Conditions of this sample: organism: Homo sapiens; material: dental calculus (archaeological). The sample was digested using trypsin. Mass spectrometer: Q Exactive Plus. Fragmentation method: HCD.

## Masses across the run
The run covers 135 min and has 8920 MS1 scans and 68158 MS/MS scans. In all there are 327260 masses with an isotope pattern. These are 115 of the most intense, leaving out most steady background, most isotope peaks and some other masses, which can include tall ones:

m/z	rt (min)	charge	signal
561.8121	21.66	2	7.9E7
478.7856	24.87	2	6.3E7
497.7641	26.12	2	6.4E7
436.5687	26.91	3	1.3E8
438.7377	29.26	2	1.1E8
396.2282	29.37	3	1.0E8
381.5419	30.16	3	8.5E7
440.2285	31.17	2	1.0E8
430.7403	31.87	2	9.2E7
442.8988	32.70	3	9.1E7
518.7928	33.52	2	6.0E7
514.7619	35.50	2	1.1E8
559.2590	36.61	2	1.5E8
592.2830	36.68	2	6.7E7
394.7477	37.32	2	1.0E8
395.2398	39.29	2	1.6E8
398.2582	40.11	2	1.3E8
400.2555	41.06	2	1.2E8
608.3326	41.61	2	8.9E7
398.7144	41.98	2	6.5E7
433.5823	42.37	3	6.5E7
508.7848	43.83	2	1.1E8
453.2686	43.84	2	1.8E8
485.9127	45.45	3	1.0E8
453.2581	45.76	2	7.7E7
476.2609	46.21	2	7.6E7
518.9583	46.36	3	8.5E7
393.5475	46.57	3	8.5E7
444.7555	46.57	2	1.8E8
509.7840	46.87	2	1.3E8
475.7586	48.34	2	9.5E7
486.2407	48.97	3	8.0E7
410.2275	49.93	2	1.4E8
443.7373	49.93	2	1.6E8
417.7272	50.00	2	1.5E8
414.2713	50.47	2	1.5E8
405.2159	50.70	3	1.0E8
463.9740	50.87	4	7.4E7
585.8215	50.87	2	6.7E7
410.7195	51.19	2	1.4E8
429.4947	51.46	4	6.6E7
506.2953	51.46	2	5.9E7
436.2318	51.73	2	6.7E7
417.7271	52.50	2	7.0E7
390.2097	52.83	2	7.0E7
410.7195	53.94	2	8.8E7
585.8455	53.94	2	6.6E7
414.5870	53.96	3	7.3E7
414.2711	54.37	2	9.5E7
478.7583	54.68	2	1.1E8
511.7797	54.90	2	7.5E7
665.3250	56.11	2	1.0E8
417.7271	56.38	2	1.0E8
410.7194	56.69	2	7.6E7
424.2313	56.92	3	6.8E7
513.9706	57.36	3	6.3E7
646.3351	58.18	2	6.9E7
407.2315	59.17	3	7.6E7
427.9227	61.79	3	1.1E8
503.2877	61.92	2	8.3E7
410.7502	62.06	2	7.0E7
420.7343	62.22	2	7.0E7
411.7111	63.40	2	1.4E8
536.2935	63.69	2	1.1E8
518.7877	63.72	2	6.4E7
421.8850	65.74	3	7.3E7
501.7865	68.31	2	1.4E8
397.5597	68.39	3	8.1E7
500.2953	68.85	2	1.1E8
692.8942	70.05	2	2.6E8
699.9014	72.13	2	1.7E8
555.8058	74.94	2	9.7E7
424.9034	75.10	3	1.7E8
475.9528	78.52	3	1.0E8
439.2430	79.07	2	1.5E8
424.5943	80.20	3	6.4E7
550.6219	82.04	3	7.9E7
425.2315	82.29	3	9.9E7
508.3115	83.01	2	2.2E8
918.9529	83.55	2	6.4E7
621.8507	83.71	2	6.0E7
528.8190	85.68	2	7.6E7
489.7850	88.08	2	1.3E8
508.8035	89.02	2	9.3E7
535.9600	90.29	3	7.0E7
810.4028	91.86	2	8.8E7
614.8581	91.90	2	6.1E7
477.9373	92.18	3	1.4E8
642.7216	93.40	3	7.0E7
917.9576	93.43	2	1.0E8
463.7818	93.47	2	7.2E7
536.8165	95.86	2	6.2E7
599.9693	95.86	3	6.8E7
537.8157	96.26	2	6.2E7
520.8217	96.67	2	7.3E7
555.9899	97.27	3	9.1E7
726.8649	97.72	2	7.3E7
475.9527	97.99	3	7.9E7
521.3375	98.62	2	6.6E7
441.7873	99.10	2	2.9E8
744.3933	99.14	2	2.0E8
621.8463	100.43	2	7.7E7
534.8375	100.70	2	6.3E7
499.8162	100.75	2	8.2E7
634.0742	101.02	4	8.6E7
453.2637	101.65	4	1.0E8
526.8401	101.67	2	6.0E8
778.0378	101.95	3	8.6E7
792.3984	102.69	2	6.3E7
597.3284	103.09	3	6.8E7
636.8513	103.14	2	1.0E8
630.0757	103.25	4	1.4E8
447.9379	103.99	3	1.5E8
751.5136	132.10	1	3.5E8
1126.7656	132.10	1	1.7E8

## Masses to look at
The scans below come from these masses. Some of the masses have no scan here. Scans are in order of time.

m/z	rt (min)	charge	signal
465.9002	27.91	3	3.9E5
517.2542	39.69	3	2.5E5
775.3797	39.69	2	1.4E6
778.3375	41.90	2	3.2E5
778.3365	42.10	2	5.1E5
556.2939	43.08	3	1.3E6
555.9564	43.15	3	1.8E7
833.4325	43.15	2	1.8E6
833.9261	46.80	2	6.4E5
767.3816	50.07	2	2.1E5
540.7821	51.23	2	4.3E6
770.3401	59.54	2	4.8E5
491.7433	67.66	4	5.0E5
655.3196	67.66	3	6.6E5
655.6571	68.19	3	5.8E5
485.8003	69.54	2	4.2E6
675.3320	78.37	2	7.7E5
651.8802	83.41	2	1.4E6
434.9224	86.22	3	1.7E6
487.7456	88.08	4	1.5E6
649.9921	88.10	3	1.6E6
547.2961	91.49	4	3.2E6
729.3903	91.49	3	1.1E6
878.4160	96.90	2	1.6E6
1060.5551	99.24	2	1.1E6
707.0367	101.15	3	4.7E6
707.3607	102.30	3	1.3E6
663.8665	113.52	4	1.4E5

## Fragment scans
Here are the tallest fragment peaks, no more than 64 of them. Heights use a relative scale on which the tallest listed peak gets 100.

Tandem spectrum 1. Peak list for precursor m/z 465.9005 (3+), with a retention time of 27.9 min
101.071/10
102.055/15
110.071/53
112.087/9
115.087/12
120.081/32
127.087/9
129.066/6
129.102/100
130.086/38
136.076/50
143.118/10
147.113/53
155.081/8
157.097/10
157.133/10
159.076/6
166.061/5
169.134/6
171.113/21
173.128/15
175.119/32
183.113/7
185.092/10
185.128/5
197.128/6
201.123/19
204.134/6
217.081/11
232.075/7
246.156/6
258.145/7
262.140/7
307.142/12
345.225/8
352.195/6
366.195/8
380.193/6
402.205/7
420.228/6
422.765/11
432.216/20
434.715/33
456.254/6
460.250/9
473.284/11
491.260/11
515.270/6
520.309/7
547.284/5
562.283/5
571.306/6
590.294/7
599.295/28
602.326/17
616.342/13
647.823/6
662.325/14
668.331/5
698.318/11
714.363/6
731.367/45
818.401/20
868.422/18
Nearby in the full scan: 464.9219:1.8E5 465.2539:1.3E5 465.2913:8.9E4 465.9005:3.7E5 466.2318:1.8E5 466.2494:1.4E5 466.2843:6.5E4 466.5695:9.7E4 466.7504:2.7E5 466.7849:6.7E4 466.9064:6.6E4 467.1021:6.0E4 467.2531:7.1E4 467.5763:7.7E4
Shortlist:
1) TPSQ[Deamidated]LHEEQVAR (prob. 0.95)
Ion assignments: 175.119 -> y1; 246.156 -> y2; 345.225 -> y3; 473.284 -> y4; 602.326 -> y5; 731.367 -> y6; 868.422 -> y7; 434.715 -> y7++; 491.260 -> y8++; 599.295 -> y10++; 647.823 -> y11++; 432.216 -> y11+++; 456.254 -> y4-NH3; 590.294 -> y10-H2O++; 171.113 -> a2; 258.145 -> a3; 380.193 -> internal Q[Deamidated]LH; 101.071 -> immonium Q; 102.055 -> immonium E; 110.071 -> immonium H; 112.087 -> immonium R-NH3

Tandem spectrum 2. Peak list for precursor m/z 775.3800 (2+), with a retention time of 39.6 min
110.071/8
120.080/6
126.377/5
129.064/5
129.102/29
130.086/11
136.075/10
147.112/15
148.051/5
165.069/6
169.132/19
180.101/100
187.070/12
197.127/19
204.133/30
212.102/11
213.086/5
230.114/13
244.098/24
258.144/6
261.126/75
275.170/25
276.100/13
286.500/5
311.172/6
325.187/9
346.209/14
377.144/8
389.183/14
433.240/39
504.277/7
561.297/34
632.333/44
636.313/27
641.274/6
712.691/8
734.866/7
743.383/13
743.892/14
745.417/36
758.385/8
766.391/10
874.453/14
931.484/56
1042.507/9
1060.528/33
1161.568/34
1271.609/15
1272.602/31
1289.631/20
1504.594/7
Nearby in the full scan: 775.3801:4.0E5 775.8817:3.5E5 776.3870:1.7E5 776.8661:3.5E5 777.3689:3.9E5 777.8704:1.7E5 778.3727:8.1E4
Shortlist:
1) LM[Oxidation]QTEGELAGASAAGK (prob. 0.99)
Ion assignments: 147.112 -> y1; 204.133 -> y2; 275.170 -> y3; 346.209 -> y4; 433.240 -> y5; 504.277 -> y6; 561.297 -> y7; 632.333 -> y8; 745.417 -> y9; 874.453 -> y10; 931.484 -> y11; 1060.528 -> y12; 1161.568 -> y13; 1289.631 -> y14; 261.126 -> b2; 389.183 -> b3; 129.102 -> y1-H2O; 130.086 -> y1-NH3; 258.144 -> y3-NH3; 1042.507 -> y12-H2O; 1271.609 -> y14-H2O; 1272.602 -> y14-NH3; 636.313 -> y14-H2O++; 197.127 -> b2-CH4SO; 325.187 -> b3-CH4SO; 743.383 -> prec-CH4SO++; 129.064 -> internal AG; 187.070 -> internal EG; 212.102 -> internal QT-H2O; 230.114 -> internal QT; 276.100 -> internal M[Oxidation]Q

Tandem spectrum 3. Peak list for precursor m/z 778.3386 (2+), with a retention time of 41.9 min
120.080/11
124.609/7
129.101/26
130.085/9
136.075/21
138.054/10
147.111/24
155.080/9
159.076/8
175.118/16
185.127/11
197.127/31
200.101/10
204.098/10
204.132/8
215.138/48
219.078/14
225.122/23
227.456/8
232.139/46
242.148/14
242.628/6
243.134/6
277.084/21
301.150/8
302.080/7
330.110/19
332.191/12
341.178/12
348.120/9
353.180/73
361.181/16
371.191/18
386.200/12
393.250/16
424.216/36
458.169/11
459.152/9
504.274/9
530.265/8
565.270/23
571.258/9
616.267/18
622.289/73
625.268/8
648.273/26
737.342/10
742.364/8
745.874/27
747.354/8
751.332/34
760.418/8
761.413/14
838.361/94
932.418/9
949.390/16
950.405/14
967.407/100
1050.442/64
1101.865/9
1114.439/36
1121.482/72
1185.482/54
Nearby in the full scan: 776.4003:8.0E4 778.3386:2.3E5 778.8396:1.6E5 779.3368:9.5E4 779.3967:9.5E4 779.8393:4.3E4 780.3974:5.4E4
Shortlist:
1) ELQAM[Oxidation]ESEGGFEGR (prob. 0.99)
Ion assignments: 175.118 -> y1; 232.139 -> y2; 361.181 -> y3; 565.270 -> y5; 622.289 -> y6; 751.332 -> y7; 838.361 -> y8; 967.407 -> y9; 1114.439 -> y10; 1185.482 -> y11; 243.134 -> b2; 371.191 -> b3; 949.390 -> y9-H2O; 1050.442 -> y10-CH4SO; 1121.482 -> y11-CH4SO; 225.122 -> b2-H2O; 353.180 -> b3-H2O; 424.216 -> b4-H2O; 215.138 -> a2; 200.101 -> internal QA; 219.078 -> internal AM[Oxidation]; 242.148 -> internal LQ; 277.084 -> internal M[Oxidation]E; 330.110 -> internal AM[Oxidation]E-H2O; 348.120 -> internal AM[Oxidation]E; 120.080 -> immonium F

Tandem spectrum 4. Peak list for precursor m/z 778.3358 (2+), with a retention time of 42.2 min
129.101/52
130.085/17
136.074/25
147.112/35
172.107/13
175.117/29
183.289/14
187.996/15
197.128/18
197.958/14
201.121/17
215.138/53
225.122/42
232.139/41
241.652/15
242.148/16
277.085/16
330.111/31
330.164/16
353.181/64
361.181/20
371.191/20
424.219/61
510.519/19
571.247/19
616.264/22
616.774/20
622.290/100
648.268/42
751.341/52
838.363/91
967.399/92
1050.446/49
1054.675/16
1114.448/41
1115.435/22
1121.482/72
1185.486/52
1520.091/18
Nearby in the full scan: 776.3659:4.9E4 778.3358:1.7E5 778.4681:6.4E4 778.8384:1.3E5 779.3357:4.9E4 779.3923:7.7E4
The same precursor as scan 3 and at about the same time. Shared peaks include that scan's y2, y3, y6, y7, y8, y9, y10 and y11.
Shortlist:
1) ELQAM[Oxidation]ESEGGFEGR (prob. 0.99)
Ion assignments: 175.117 -> y1; 232.139 -> y2; 361.181 -> y3; 622.290 -> y6; 751.341 -> y7; 838.363 -> y8; 967.399 -> y9; 1114.448 -> y10; 1185.486 -> y11; 371.191 -> b3; 1050.446 -> y10-CH4SO; 1121.482 -> y11-CH4SO; 648.268 -> y12-H2O++; 225.122 -> b2-H2O; 353.181 -> b3-H2O; 424.219 -> b4-H2O; 571.247 -> b5-H2O; 215.138 -> a2; 242.148 -> internal LQ; 277.085 -> internal M[Oxidation]E

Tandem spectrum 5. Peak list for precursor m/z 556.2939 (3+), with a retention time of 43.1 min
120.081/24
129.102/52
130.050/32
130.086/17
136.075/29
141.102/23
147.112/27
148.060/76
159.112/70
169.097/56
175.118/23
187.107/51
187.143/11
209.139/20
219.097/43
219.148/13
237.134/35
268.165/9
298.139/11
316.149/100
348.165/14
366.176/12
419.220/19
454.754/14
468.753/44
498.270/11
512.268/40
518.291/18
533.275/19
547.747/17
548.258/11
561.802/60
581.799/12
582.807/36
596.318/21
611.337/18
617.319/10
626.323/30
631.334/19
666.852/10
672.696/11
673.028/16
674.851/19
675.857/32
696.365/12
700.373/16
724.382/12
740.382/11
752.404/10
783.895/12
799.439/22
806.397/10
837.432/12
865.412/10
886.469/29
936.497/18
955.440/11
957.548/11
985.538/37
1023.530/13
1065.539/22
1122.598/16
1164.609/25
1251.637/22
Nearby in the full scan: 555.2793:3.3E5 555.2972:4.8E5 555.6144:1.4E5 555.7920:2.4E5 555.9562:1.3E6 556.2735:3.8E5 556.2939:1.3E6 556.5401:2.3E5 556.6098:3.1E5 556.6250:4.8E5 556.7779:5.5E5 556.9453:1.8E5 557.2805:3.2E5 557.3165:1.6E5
Shortlist:
1) VSVGGRTQTVHVEPAE with an M+1 precursor (prob. 0.99)
Ion assignments: 148.060 -> y1; 219.097 -> y2; 316.149 -> y3; 740.382 -> y14++; 783.895 -> y15++; 187.107 -> b2; 886.469 -> b9; 985.538 -> b10; 1122.598 -> b11; 561.802 -> b11++; 611.337 -> b12++; 675.857 -> b13++; 724.382 -> b14++; 130.050 -> y1-H2O; 298.139 -> y3-H2O; 169.097 -> b2-H2O; 268.165 -> b3-H2O; 666.852 -> b13-H2O++; 159.112 -> a2; 957.548 -> a10; 209.139 -> internal VH-CO; 237.134 -> internal VH; 348.165 -> internal HVE-H2O; 366.176 -> internal HVE

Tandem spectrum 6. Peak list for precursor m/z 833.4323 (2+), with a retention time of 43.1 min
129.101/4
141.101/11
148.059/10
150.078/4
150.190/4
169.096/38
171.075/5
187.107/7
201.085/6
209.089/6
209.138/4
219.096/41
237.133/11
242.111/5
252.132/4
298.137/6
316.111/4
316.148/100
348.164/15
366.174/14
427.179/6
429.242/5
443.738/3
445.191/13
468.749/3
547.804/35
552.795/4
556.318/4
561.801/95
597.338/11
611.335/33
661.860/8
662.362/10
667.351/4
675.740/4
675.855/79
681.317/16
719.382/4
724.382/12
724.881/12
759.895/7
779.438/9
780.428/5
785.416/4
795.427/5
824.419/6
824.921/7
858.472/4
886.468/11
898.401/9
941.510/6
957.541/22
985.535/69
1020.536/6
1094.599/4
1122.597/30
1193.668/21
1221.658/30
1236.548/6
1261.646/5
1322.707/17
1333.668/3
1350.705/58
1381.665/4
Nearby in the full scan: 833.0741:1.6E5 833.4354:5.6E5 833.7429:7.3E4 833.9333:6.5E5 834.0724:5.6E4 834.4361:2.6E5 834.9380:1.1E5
Shortlist:
1) VSVGGRTQTVHVEPAE (prob. 0.99)
Ion assignments: 148.059 -> y1; 219.096 -> y2; 316.148 -> y3; 445.191 -> y4; 681.317 -> y6; 187.107 -> b2; 556.318 -> b6; 785.416 -> b8; 886.468 -> b9; 443.738 -> b9++; 985.535 -> b10; 1122.597 -> b11; 561.801 -> b11++; 1221.658 -> b12; 611.335 -> b12++; 1350.705 -> b13; 675.855 -> b13++; 724.382 -> b14++; 759.895 -> b15++; 201.085 -> y2-H2O; 298.137 -> y3-H2O; 427.179 -> y4-H2O; 169.096 -> b2-H2O; 552.795 -> b11-H2O++; 1333.668 -> b13-NH3; 858.472 -> a9; 957.541 -> a10; 1094.599 -> a11; 1193.668 -> a12; 1322.707 -> a13; 824.419 -> prec-H2O++; 209.138 -> internal VH-CO; 237.133 -> internal VH; 348.164 -> internal HVE-H2O; 366.174 -> internal HVE; 724.881 -> b14++ 13C; 824.921 -> prec-H2O++ 13C

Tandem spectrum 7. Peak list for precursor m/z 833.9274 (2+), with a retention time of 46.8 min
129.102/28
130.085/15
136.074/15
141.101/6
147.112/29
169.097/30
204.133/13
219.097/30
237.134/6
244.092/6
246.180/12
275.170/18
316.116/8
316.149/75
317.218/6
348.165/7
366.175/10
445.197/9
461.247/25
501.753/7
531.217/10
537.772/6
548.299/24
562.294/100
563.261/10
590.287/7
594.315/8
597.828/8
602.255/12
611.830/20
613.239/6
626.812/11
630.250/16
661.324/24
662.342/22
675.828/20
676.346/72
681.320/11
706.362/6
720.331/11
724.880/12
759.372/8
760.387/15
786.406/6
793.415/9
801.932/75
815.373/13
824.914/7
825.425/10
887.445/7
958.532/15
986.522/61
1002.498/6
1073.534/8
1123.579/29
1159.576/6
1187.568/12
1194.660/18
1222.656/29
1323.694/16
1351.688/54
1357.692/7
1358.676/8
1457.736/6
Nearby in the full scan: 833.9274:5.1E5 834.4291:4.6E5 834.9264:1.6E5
Against scan 6, the neutral mass is about 0.99 Da heavier. Recurring here: scan 6's y2, y3, y4 and y6. Shifted by that mass, divided by the ion's charge: scan 6's b8 to 786.406, b9 to 887.445, b10 to 986.522, b11 to 1123.579, b11++ to 562.294.
Shortlist:
1) VSVGGRTQ[Deamidated]TVHVEPAE (prob. 0.90)
Ion assignments: 219.097 -> y2; 316.149 -> y3; 445.197 -> y4; 681.320 -> y6; 786.406 -> b8; 887.445 -> b9; 986.522 -> b10; 1123.579 -> b11; 562.294 -> b11++; 1222.656 -> b12; 611.830 -> b12++; 1351.688 -> b13; 676.346 -> b13++; 724.880 -> b14++; 760.387 -> b15++; 169.097 -> b2-H2O; 958.532 -> a10; 1194.660 -> a12; 1323.694 -> a13; 824.914 -> prec-H2O++; 825.425 -> prec-NH3++; 237.134 -> internal VH; 348.165 -> internal HVE-H2O; 366.175 -> internal HVE

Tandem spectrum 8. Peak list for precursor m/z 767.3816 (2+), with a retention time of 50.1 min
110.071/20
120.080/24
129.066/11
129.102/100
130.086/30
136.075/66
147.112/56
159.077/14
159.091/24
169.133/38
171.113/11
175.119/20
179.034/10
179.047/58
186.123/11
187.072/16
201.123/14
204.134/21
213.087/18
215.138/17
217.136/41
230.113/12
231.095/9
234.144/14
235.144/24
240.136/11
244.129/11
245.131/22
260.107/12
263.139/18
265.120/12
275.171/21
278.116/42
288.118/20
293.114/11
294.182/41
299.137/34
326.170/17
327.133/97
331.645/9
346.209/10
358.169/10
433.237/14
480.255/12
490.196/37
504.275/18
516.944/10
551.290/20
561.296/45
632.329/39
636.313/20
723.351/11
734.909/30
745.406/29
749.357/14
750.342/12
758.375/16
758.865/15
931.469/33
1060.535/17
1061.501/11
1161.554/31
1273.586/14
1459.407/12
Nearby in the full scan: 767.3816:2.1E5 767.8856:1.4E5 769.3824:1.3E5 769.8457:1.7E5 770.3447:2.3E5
Compared with scan 2, the neutral mass is about 16.00 Da lighter. Recurring here: that scan's y5, y6, y7, y8, y9, y11, y12 and y13. Shifted by that mass: that scan's b2 to 245.131.
Shortlist:
1) LMQTEGELAGASAAGK (prob. 0.99)
Ion assignments: 147.112 -> y1; 204.134 -> y2; 275.171 -> y3; 346.209 -> y4; 433.237 -> y5; 504.275 -> y6; 561.296 -> y7; 632.329 -> y8; 745.406 -> y9; 931.469 -> y11; 1060.535 -> y12; 1161.554 -> y13; 245.131 -> b2; 129.102 -> y1-H2O; 130.086 -> y1-NH3; 186.123 -> y2-H2O; 636.313 -> y14-H2O++; 217.136 -> a2; 758.375 -> prec-H2O++; 758.865 -> prec-NH3++; 230.113 -> internal ASA; 288.118 -> internal TEG; 490.196 -> internal MQTE

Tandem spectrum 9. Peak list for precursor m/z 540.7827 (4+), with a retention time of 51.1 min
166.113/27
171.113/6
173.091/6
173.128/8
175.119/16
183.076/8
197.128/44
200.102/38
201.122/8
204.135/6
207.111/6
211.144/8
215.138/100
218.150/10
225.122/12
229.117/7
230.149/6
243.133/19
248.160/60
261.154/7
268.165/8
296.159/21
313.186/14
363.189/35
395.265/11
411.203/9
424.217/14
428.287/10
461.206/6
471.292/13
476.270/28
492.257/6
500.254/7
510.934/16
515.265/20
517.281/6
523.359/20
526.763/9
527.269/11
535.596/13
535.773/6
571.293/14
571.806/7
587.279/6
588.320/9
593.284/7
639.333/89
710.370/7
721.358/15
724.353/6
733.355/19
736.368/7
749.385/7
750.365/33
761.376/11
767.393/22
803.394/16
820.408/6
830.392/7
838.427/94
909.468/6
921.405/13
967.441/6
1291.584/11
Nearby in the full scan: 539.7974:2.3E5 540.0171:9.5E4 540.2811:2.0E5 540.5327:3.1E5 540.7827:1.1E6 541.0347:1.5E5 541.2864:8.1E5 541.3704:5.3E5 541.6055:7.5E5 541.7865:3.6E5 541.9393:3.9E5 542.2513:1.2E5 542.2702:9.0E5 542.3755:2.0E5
Shortlist:
1) IHARSTGPYSM[Oxidation]ITQQPLGGK with an M+2 precursor (prob. 0.30)
2) LDQKYEMHELLRQMGIR (prob. 0.05)
More than one sequence is compatible with the scan.
Ion assignments, taking the likeliest candidate: 204.135 -> y2; 261.154 -> y3; 471.292 -> y5; 492.257 -> b9++; 535.773 -> b10++; 526.763 -> b10-H2O++; 527.269 -> b10-H2O++ 13C

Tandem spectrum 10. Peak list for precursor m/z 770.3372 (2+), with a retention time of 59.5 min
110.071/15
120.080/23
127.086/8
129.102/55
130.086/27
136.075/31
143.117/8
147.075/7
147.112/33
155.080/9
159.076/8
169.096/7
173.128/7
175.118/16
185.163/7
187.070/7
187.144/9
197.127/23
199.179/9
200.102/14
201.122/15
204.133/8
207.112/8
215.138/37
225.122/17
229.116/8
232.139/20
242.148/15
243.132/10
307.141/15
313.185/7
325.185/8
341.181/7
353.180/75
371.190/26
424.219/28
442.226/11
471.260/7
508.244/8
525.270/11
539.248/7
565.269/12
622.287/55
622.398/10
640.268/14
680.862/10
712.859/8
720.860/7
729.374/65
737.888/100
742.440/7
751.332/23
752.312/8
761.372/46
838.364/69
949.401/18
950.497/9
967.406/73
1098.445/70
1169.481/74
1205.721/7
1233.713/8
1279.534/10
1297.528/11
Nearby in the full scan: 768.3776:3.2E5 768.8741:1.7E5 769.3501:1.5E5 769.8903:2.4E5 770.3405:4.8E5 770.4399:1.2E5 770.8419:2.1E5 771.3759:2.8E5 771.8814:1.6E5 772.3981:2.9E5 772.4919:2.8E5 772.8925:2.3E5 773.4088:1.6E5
Relative to scan 4, this peptide measures about 16.00 Da lighter. Recurring here: scan 4's b3, y1, y2, y6, y7, y8 and y9. Moved by the same mass: scan 4's y10 to 1098.445, y11 to 1169.481.
Shortlist:
1) ELQAMESEGGFEGR (prob. 0.99)
Ion assignments: 175.118 -> y1; 232.139 -> y2; 508.244 -> y4; 565.269 -> y5; 622.287 -> y6; 751.332 -> y7; 838.364 -> y8; 967.406 -> y9; 1098.445 -> y10; 1169.481 -> y11; 243.132 -> b2; 371.190 -> b3; 442.226 -> b4; 949.401 -> y9-H2O; 1279.534 -> y12-H2O; 640.268 -> y12-H2O++; 225.122 -> b2-H2O; 353.180 -> b3-H2O; 424.219 -> b4-H2O; 215.138 -> a2; 159.076 -> internal EG-CO; 187.070 -> internal EG; 200.102 -> internal QA; 242.148 -> internal LQ; 313.185 -> internal LQA; 120.080 -> immonium F

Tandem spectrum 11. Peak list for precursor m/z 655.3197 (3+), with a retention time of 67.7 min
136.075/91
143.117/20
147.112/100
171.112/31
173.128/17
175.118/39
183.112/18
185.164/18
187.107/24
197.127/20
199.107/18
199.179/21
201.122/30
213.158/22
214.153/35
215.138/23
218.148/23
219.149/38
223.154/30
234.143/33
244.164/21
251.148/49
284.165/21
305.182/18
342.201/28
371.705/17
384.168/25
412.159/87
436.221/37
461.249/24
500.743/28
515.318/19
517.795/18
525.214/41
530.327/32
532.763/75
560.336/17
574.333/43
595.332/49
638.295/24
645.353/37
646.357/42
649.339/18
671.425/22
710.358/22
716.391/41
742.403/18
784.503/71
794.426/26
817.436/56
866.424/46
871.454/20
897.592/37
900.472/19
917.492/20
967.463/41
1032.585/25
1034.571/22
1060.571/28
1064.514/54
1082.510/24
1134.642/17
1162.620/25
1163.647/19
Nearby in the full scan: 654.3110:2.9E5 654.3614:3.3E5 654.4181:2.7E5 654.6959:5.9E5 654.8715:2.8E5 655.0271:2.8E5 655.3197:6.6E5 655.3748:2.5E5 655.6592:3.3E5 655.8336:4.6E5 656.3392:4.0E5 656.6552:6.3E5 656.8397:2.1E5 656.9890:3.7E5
Shortlist:
1) LTRSHFEEM[Oxidation]TADLLER (prob. 0.99)
Ion assignments: 175.118 -> y1; 530.327 -> y4; 645.353 -> y5; 716.391 -> y6; 817.436 -> y7; 215.138 -> b2; 595.332 -> b5; 742.403 -> b6; 371.705 -> b6++; 436.221 -> b7++; 500.743 -> b8++; 900.472 -> y8-CH4SO; 197.127 -> b2-H2O; 342.201 -> internal DLL

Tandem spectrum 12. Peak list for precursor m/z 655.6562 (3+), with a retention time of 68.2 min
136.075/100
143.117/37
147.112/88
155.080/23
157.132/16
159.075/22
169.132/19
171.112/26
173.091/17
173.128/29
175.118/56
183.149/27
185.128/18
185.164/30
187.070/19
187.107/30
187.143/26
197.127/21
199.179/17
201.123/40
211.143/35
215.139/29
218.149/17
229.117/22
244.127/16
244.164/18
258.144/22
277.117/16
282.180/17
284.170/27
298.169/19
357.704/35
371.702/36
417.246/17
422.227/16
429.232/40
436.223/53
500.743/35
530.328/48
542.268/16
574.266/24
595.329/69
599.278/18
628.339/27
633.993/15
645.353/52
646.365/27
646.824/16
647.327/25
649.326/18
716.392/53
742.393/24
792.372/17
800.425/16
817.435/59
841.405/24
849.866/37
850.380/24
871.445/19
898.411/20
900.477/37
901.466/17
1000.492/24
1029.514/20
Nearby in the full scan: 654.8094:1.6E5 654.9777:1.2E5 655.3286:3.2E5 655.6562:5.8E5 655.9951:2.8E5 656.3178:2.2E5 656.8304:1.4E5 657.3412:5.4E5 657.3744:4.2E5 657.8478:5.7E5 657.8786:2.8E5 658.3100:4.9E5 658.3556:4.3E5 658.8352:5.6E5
Shortlist:
1) LTRSHFEEM[Oxidation]TADLLER with an M+1 precursor (prob. 0.99)
Ion assignments: 175.118 -> y1; 417.246 -> y3; 530.328 -> y4; 645.353 -> y5; 716.392 -> y6; 817.435 -> y7; 215.139 -> b2; 595.329 -> b5; 298.169 -> b5++; 742.393 -> b6; 371.702 -> b6++; 871.445 -> b7; 436.223 -> b7++; 1000.492 -> b8; 500.743 -> b8++; 574.266 -> b9++; 800.425 -> y7-NH3; 900.477 -> y8-CH4SO; 1029.514 -> y9-CH4SO; 197.127 -> b2-H2O; 187.143 -> a2; 649.326 -> prec-H2O+++

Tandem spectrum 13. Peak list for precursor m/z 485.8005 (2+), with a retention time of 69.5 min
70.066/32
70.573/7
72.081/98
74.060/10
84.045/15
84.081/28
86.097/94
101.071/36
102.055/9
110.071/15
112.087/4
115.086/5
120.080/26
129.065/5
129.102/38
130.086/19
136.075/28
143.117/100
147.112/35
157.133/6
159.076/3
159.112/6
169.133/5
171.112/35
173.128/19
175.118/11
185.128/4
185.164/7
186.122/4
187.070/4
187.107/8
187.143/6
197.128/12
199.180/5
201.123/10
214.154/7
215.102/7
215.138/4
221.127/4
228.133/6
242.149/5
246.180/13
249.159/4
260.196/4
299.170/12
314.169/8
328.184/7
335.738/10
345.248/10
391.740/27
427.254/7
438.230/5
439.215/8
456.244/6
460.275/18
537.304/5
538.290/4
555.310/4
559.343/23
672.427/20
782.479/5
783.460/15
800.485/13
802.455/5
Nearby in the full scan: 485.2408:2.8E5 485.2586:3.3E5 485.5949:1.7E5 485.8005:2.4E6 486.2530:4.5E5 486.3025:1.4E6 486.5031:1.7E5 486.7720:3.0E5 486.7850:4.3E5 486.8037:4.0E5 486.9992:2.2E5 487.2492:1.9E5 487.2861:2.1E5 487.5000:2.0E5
Shortlist:
1) AVQIVDVVK (prob. 0.98)
Ion assignments: 147.112 -> y1; 246.180 -> y2; 345.248 -> y3; 460.275 -> y4; 559.343 -> y5; 672.427 -> y6; 800.485 -> y7; 171.112 -> b2; 299.170 -> b3; 129.102 -> y1-H2O; 130.086 -> y1-NH3; 782.479 -> y7-H2O; 783.460 -> y7-NH3; 391.740 -> y7-H2O++; 143.117 -> a2; 187.107 -> internal VD-CO; 214.154 -> internal QI-CO; 215.102 -> internal VD; 228.133 -> internal VQ; 242.149 -> internal QI; 314.169 -> internal VDV; 328.184 -> internal IVD; 427.254 -> internal IVDV; 456.244 -> internal QIVD; 72.081 -> immonium V; 84.045 -> immonium Q-NH3; 84.081 -> immonium K-NH3; 86.097 -> immonium L/I; 101.071 -> immonium Q

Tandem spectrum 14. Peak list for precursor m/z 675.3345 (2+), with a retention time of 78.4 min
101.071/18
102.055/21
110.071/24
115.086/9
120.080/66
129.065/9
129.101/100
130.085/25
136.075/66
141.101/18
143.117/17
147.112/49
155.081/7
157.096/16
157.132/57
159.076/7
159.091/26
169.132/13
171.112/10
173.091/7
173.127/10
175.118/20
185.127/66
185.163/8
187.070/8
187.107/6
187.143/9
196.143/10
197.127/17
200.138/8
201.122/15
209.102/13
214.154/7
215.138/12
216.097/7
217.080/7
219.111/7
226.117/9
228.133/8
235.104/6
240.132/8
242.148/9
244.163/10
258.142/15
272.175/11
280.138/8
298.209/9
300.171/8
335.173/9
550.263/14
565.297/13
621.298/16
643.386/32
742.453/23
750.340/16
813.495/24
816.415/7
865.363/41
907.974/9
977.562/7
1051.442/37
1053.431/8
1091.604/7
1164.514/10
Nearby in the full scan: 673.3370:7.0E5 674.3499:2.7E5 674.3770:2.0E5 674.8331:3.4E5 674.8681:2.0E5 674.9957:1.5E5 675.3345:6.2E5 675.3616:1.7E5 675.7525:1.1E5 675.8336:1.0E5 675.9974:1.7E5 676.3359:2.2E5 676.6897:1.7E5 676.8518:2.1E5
Shortlist:
1) AIIWDEASQGMK with an M+1 precursor (prob. 0.99)
Ion assignments: 147.112 -> y1; 335.173 -> y3; 550.263 -> y5; 621.298 -> y6; 750.340 -> y7; 865.363 -> y8; 1051.442 -> y9; 1164.514 -> y10; 185.127 -> b2; 298.209 -> b3; 129.101 -> y1-H2O; 130.085 -> y1-NH3; 157.132 -> a2; 101.071 -> immonium Q; 102.055 -> immonium E; 159.091 -> immonium W

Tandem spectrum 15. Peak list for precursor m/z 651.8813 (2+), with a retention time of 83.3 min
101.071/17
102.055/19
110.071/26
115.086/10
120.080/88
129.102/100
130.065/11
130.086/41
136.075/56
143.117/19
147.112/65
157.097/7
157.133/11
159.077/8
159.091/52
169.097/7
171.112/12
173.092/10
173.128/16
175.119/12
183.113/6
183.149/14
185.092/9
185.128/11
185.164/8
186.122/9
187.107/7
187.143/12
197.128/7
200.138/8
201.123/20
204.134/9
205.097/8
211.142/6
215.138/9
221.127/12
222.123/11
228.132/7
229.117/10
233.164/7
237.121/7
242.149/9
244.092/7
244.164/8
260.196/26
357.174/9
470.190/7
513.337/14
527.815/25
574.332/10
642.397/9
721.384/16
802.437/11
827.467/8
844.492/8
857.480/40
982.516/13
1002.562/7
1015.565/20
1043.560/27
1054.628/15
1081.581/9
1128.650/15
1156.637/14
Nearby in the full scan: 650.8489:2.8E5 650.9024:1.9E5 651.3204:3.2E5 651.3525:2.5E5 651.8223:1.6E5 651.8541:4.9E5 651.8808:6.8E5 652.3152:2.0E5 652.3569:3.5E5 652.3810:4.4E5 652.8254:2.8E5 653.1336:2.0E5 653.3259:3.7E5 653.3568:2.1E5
Shortlist:
1) RTSAILSGAWLK (prob. 0.90)
Ion assignments: 147.112 -> y1; 260.196 -> y2; 574.332 -> y5; 642.397 -> b6; 857.480 -> b9; 1043.560 -> b10; 1156.637 -> b11; 129.102 -> y1-H2O; 130.086 -> y1-NH3; 1015.565 -> a10; 1128.650 -> a11; 159.091 -> immonium W

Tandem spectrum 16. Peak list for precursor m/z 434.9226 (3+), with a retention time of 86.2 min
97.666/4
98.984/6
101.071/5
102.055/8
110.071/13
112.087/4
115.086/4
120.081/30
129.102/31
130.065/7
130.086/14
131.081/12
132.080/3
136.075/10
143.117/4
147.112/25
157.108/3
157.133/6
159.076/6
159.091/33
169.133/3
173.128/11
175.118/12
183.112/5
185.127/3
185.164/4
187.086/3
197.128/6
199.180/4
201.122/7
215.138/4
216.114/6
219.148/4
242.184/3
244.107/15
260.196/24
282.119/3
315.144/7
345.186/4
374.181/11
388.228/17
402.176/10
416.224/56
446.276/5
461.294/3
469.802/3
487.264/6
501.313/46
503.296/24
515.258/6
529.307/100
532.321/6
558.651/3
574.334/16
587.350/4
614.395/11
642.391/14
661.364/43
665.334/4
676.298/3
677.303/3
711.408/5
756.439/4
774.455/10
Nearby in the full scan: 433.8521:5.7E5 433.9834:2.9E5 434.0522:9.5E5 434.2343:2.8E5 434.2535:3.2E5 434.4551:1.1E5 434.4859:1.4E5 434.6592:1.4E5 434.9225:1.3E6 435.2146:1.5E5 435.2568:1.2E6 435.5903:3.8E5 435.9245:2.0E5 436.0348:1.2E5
The same neutral mass as scan 15, at another charge, but 3 min later. Shared peaks include that scan's b6, y1, y2 and y5.
Shortlist:
1) RTSAILSGAWLK (prob. 0.99)
Ion assignments: 147.112 -> y1; 260.196 -> y2; 446.276 -> y3; 574.334 -> y5; 661.364 -> y6; 774.455 -> y7; 345.186 -> b3; 416.224 -> b4; 529.307 -> b5; 642.391 -> b6; 129.102 -> y1-H2O; 130.086 -> y1-NH3; 242.184 -> y2-H2O; 756.439 -> y7-H2O; 711.408 -> b7-H2O; 388.228 -> a4; 501.313 -> a5; 614.395 -> a6; 131.081 -> internal SA-CO; 157.133 -> internal AI-CO; 159.076 -> internal SA; 173.128 -> internal LS-CO; 183.112 -> internal LS-H2O; 185.127 -> internal AI; 201.122 -> internal LS; 315.144 -> internal GAW; 402.176 -> internal SGAW; 112.087 -> immonium R-NH3; 159.091 -> immonium W

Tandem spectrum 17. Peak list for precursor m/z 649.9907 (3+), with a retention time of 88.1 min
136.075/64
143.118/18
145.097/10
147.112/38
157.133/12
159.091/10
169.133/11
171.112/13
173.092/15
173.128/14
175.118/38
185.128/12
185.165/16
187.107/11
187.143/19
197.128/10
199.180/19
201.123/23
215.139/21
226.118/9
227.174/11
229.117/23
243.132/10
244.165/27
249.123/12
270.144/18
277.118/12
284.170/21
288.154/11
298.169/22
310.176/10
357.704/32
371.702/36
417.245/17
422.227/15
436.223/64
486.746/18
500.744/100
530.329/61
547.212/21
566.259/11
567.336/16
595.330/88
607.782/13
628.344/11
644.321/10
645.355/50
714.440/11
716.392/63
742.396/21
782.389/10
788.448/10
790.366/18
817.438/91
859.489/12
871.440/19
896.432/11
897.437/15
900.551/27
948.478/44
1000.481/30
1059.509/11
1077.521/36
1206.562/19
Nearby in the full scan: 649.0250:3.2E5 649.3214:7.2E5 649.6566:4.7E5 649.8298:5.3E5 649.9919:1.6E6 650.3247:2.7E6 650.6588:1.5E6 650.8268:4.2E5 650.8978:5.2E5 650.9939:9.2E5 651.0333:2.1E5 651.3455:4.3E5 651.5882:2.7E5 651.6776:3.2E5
Relative to scan 11, this peptide measures about 15.99 Da lighter. Recurring here: scan 11's b6++, b7++, b8++, y1, y4, y5, y6 and y7.
Shortlist:
1) LTRSHFEEMTADLLER (prob. 0.99)
Ion assignments: 175.118 -> y1; 417.245 -> y3; 530.329 -> y4; 645.355 -> y5; 716.392 -> y6; 817.438 -> y7; 948.478 -> y8; 1077.521 -> y9; 1206.562 -> y10; 215.139 -> b2; 595.330 -> b5; 298.169 -> b5++; 742.396 -> b6; 371.702 -> b6++; 871.440 -> b7; 436.223 -> b7++; 1000.481 -> b8; 500.744 -> b8++; 566.259 -> b9++; 1059.509 -> y9-H2O; 197.128 -> b2-H2O; 607.782 -> b10-H2O++; 187.143 -> a2; 567.336 -> a5; 145.097 -> internal TA-CO; 173.092 -> internal TA; 199.180 -> internal LL-CO; 201.123 -> internal DL-CO; 227.174 -> internal LL; 229.117 -> internal DL; 243.132 -> internal LE; 249.123 -> internal FE-CO; 277.118 -> internal FE

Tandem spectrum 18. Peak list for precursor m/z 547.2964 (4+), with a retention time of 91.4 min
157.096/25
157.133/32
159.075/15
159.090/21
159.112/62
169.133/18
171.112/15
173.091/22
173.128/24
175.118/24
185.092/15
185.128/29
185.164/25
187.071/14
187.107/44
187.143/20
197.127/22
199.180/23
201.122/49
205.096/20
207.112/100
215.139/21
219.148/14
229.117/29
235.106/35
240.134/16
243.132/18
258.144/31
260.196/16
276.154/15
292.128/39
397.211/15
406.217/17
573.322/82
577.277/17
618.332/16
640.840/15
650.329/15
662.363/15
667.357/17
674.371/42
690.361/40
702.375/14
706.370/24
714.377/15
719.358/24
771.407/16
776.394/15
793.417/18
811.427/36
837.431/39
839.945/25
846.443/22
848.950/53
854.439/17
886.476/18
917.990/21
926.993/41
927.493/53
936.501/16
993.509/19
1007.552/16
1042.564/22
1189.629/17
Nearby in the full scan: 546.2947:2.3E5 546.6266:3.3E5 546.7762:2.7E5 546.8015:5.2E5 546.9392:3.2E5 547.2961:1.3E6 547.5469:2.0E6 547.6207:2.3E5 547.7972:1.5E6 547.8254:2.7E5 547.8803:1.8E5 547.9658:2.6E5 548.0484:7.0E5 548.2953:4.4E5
Shortlist:
1) VSFGVGVERTFPVHTPSIEK (prob. 0.90)
Ion assignments: 276.154 -> y2; 573.322 -> y5; 674.371 -> y6; 811.427 -> y7; 406.217 -> y7++; 1007.552 -> y9; 848.950 -> y15++; 926.993 -> y17++; 618.332 -> y17+++; 667.357 -> y18+++; 187.107 -> b2; 258.144 -> y2-H2O; 793.417 -> y7-H2O; 397.211 -> y7-H2O++; 839.945 -> y15-H2O++; 917.990 -> y17-H2O++; 159.112 -> a2; 292.128 -> internal SFG; 927.493 -> y17++ 13C

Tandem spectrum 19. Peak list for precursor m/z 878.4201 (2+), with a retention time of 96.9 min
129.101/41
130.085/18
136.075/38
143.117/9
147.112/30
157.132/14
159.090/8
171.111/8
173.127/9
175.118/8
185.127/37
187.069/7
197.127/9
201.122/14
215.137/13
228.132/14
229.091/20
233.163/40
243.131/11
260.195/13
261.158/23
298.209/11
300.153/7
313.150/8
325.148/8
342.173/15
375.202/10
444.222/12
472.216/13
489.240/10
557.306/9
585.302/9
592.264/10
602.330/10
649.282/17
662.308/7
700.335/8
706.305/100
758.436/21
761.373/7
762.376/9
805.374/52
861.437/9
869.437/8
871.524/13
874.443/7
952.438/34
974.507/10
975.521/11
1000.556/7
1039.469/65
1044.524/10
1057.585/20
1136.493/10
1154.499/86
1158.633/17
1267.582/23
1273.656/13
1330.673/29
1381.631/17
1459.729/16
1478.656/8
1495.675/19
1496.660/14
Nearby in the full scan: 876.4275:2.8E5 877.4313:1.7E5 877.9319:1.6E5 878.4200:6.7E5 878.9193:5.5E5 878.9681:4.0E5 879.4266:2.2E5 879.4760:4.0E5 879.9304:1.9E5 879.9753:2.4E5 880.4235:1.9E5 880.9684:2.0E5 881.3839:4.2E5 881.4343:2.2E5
Shortlist:
1) FLNNLDSFVGGGRGSSE (prob. 0.99)
Ion assignments: 592.264 -> y6; 649.282 -> y7; 706.305 -> y8; 805.374 -> y9; 952.438 -> y10; 1039.469 -> y11; 1154.499 -> y12; 1267.582 -> y13; 1381.631 -> y14; 1495.675 -> y15; 261.158 -> b2; 375.202 -> b3; 489.240 -> b4; 602.330 -> b5; 761.373 -> b15++; 1136.493 -> y12-H2O; 1478.656 -> y15-NH3; 472.216 -> b4-NH3; 585.302 -> b5-NH3; 700.335 -> b6-NH3; 233.163 -> a2; 228.132 -> internal LN; 229.091 -> internal NN; 342.173 -> internal LNN

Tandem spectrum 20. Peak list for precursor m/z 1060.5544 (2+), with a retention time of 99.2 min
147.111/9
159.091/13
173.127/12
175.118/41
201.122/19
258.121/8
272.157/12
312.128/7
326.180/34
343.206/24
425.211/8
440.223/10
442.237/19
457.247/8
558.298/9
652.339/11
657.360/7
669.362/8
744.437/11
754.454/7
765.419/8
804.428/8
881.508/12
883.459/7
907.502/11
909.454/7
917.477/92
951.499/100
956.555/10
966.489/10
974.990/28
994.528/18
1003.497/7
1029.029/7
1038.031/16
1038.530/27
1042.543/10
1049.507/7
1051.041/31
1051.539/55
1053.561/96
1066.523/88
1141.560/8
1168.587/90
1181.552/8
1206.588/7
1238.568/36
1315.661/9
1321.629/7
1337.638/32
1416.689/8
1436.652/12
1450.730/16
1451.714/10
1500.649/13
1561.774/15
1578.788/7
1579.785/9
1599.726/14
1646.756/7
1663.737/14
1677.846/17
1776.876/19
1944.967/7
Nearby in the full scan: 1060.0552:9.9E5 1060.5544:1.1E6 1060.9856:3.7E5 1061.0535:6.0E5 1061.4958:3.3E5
Shortlist:
1) IGDRVQIVGDDFFVTNPAR with an M+1 precursor (prob. 0.99)
Ion assignments: 175.118 -> y1; 343.206 -> y3; 457.247 -> y4; 558.298 -> y5; 657.360 -> y6; 804.428 -> y7; 951.499 -> y8; 1066.523 -> y9; 1181.552 -> y10; 1238.568 -> y11; 1337.638 -> y12; 1450.730 -> y13; 1578.788 -> y14; 1677.846 -> y15; 917.477 -> y16++; 974.990 -> y17++; 1003.497 -> y18++; 442.237 -> b4; 669.362 -> b6; 881.508 -> b8; 1053.561 -> b10; 1168.587 -> b11; 1315.661 -> b12; 1776.876 -> b16; 1944.967 -> b18; 326.180 -> y3-NH3; 440.223 -> y4-NH3; 1049.507 -> y9-NH3; 425.211 -> b4-NH3; 652.339 -> b6-NH3; 765.419 -> b7-NH3; 1051.041 -> prec-H2O++; 173.127 -> internal VT-CO; 201.122 -> internal VT; 1051.539 -> prec-H2O++ 13C; 1579.785 -> y14 13C

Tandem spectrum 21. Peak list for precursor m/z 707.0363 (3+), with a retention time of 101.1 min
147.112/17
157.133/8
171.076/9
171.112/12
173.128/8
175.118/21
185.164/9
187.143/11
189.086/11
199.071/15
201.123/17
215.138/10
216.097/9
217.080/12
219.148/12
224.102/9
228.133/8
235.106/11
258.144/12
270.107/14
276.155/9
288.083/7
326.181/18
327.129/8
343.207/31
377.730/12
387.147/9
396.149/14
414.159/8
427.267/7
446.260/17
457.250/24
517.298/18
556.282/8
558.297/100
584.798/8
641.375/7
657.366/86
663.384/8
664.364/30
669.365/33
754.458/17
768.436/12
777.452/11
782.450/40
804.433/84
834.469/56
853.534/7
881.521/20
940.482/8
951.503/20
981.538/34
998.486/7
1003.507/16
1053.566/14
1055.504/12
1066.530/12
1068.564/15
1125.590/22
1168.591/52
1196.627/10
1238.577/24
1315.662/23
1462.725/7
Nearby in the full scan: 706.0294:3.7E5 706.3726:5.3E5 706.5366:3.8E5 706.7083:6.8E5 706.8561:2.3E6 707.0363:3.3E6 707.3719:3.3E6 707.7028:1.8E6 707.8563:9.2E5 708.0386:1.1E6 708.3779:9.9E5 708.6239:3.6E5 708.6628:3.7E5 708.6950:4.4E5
Shortlist:
1) IGDRVQIVGDDFFVTNPAR (prob. 0.99)
Ion assignments: 175.118 -> y1; 343.207 -> y3; 457.250 -> y4; 558.297 -> y5; 657.366 -> y6; 804.433 -> y7; 951.503 -> y8; 1066.530 -> y9; 1238.577 -> y11; 1003.507 -> y18++; 171.112 -> b2; 669.365 -> b6; 782.450 -> b7; 881.521 -> b8; 1053.566 -> b10; 1168.591 -> b11; 584.798 -> b11++; 1315.662 -> b12; 1462.725 -> b13; 326.181 -> y3-NH3; 258.144 -> a3; 641.375 -> a6; 754.458 -> a7; 173.128 -> internal VT-CO; 201.123 -> internal VT; 216.097 -> internal TN; 228.133 -> internal VQ; 288.083 -> internal GDD; 387.147 -> internal VGDD

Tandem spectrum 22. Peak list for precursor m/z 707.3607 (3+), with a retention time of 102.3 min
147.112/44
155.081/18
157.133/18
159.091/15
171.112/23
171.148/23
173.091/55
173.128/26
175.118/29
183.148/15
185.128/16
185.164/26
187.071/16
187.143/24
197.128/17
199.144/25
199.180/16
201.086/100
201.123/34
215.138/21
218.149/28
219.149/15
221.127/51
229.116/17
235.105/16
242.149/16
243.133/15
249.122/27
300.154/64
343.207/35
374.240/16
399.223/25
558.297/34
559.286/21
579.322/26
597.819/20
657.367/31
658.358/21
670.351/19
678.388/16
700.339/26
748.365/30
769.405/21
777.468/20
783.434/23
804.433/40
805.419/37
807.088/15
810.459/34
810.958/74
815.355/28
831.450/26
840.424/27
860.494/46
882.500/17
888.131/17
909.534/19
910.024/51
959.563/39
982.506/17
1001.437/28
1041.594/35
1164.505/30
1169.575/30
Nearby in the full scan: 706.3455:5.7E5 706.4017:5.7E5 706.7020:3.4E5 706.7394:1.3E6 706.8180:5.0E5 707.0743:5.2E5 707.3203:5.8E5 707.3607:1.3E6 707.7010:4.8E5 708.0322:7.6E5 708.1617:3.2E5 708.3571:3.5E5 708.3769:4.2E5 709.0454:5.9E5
Compared with scan 21, the neutral mass is about 0.97 Da heavier. The peaks in common include scan 21's b2, y1, y3, y5, y6 and y7. Shifted by that mass: that scan's b6 to 670.351, b7 to 783.434, b8 to 882.500, b11 to 1169.575.
Shortlist:
1) IGDRVQ[Deamidated]IVGDDFFVTNPAR (prob. 0.95)
Ion assignments: 175.118 -> y1; 343.207 -> y3; 558.297 -> y5; 657.367 -> y6; 804.433 -> y7; 171.112 -> b2; 670.351 -> b6; 783.434 -> b7; 882.500 -> b8; 1169.575 -> b11

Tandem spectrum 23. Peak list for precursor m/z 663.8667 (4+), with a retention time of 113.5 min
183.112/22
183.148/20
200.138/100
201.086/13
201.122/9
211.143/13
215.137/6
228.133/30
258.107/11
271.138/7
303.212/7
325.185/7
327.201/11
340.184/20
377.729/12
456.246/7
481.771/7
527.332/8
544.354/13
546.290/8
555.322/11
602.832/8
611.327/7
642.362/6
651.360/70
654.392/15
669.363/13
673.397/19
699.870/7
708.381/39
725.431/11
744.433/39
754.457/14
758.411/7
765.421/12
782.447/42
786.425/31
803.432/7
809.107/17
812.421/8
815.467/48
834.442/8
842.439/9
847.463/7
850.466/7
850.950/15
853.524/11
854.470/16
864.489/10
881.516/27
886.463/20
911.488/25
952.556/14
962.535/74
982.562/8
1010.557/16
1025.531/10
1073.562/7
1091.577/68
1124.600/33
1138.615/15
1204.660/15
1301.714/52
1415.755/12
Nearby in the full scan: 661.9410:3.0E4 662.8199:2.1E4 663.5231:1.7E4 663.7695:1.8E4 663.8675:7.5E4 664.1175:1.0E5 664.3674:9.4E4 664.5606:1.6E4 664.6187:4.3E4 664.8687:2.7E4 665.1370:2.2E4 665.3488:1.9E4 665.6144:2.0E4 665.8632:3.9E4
Shortlist:
1) NLVERGLVAEGVNPLEFAAEQLRK (prob. 0.99)
Ion assignments: 303.212 -> y2; 544.354 -> y4; 673.397 -> y5; 744.433 -> y6; 815.467 -> y7; 962.535 -> y8; 481.771 -> y8++; 1091.577 -> y9; 546.290 -> y9++; 1204.660 -> y10; 602.832 -> y10++; 1301.714 -> y11; 651.360 -> y11++; 1415.755 -> y12; 708.381 -> y12++; 786.425 -> y14++; 850.950 -> y15++; 886.463 -> y16++; 809.107 -> y22+++; 228.133 -> b2; 327.201 -> b3; 456.246 -> b4; 669.363 -> b6; 782.447 -> b7; 881.516 -> b8; 952.556 -> b9; 1138.615 -> b11; 1073.562 -> y9-H2O; 699.870 -> y12-NH3++; 842.439 -> y15-NH3++; 765.421 -> b7-NH3; 864.489 -> b8-NH3; 200.138 -> a2; 754.457 -> a7; 853.524 -> a8; 183.148 -> internal PL-CO; 201.086 -> internal AE; 211.143 -> internal PL; 258.107 -> internal EQ; 271.138 -> internal GVN; 325.185 -> internal NPL; 340.184 -> internal PLE

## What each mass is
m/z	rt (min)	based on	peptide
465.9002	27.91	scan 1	TPSQ[Deamidated]LHEEQVAR
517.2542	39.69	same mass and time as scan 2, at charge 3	LM[Oxidation]QTEGELAGASAAGK
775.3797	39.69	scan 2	LM[Oxidation]QTEGELAGASAAGK
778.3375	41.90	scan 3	ELQAM[Oxidation]ESEGGFEGR
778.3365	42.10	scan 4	ELQAM[Oxidation]ESEGGFEGR
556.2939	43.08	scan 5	VSVGGRTQTVHVEPAE with an M+1 precursor
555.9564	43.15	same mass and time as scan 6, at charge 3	VSVGGRTQTVHVEPAE
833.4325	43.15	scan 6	VSVGGRTQTVHVEPAE
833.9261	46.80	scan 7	VSVGGRTQ[Deamidated]TVHVEPAE
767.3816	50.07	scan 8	LMQTEGELAGASAAGK
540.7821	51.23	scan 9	IHARSTGPYSM[Oxidation]ITQQPLGGK with an M+2 precursor (only a guess)
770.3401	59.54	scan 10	ELQAMESEGGFEGR
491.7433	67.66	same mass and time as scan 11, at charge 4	LTRSHFEEM[Oxidation]TADLLER
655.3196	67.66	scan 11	LTRSHFEEM[Oxidation]TADLLER
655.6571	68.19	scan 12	LTRSHFEEM[Oxidation]TADLLER with an M+1 precursor
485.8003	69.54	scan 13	AVQIVDVVK
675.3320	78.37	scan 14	AIIWDEASQGMK with an M+1 precursor
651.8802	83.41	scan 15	RTSAILSGAWLK
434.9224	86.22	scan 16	RTSAILSGAWLK
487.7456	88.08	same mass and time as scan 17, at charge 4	LTRSHFEEMTADLLER
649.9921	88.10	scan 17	LTRSHFEEMTADLLER
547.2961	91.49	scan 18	VSFGVGVERTFPVHTPSIEK
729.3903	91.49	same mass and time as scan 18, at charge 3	VSFGVGVERTFPVHTPSIEK
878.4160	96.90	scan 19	FLNNLDSFVGGGRGSSE
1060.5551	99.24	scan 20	IGDRVQIVGDDFFVTNPAR with an M+1 precursor
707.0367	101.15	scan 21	IGDRVQIVGDDFFVTNPAR
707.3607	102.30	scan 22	IGDRVQ[Deamidated]IVGDDFFVTNPAR
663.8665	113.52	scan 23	NLVERGLVAEGVNPLEFAAEQLRK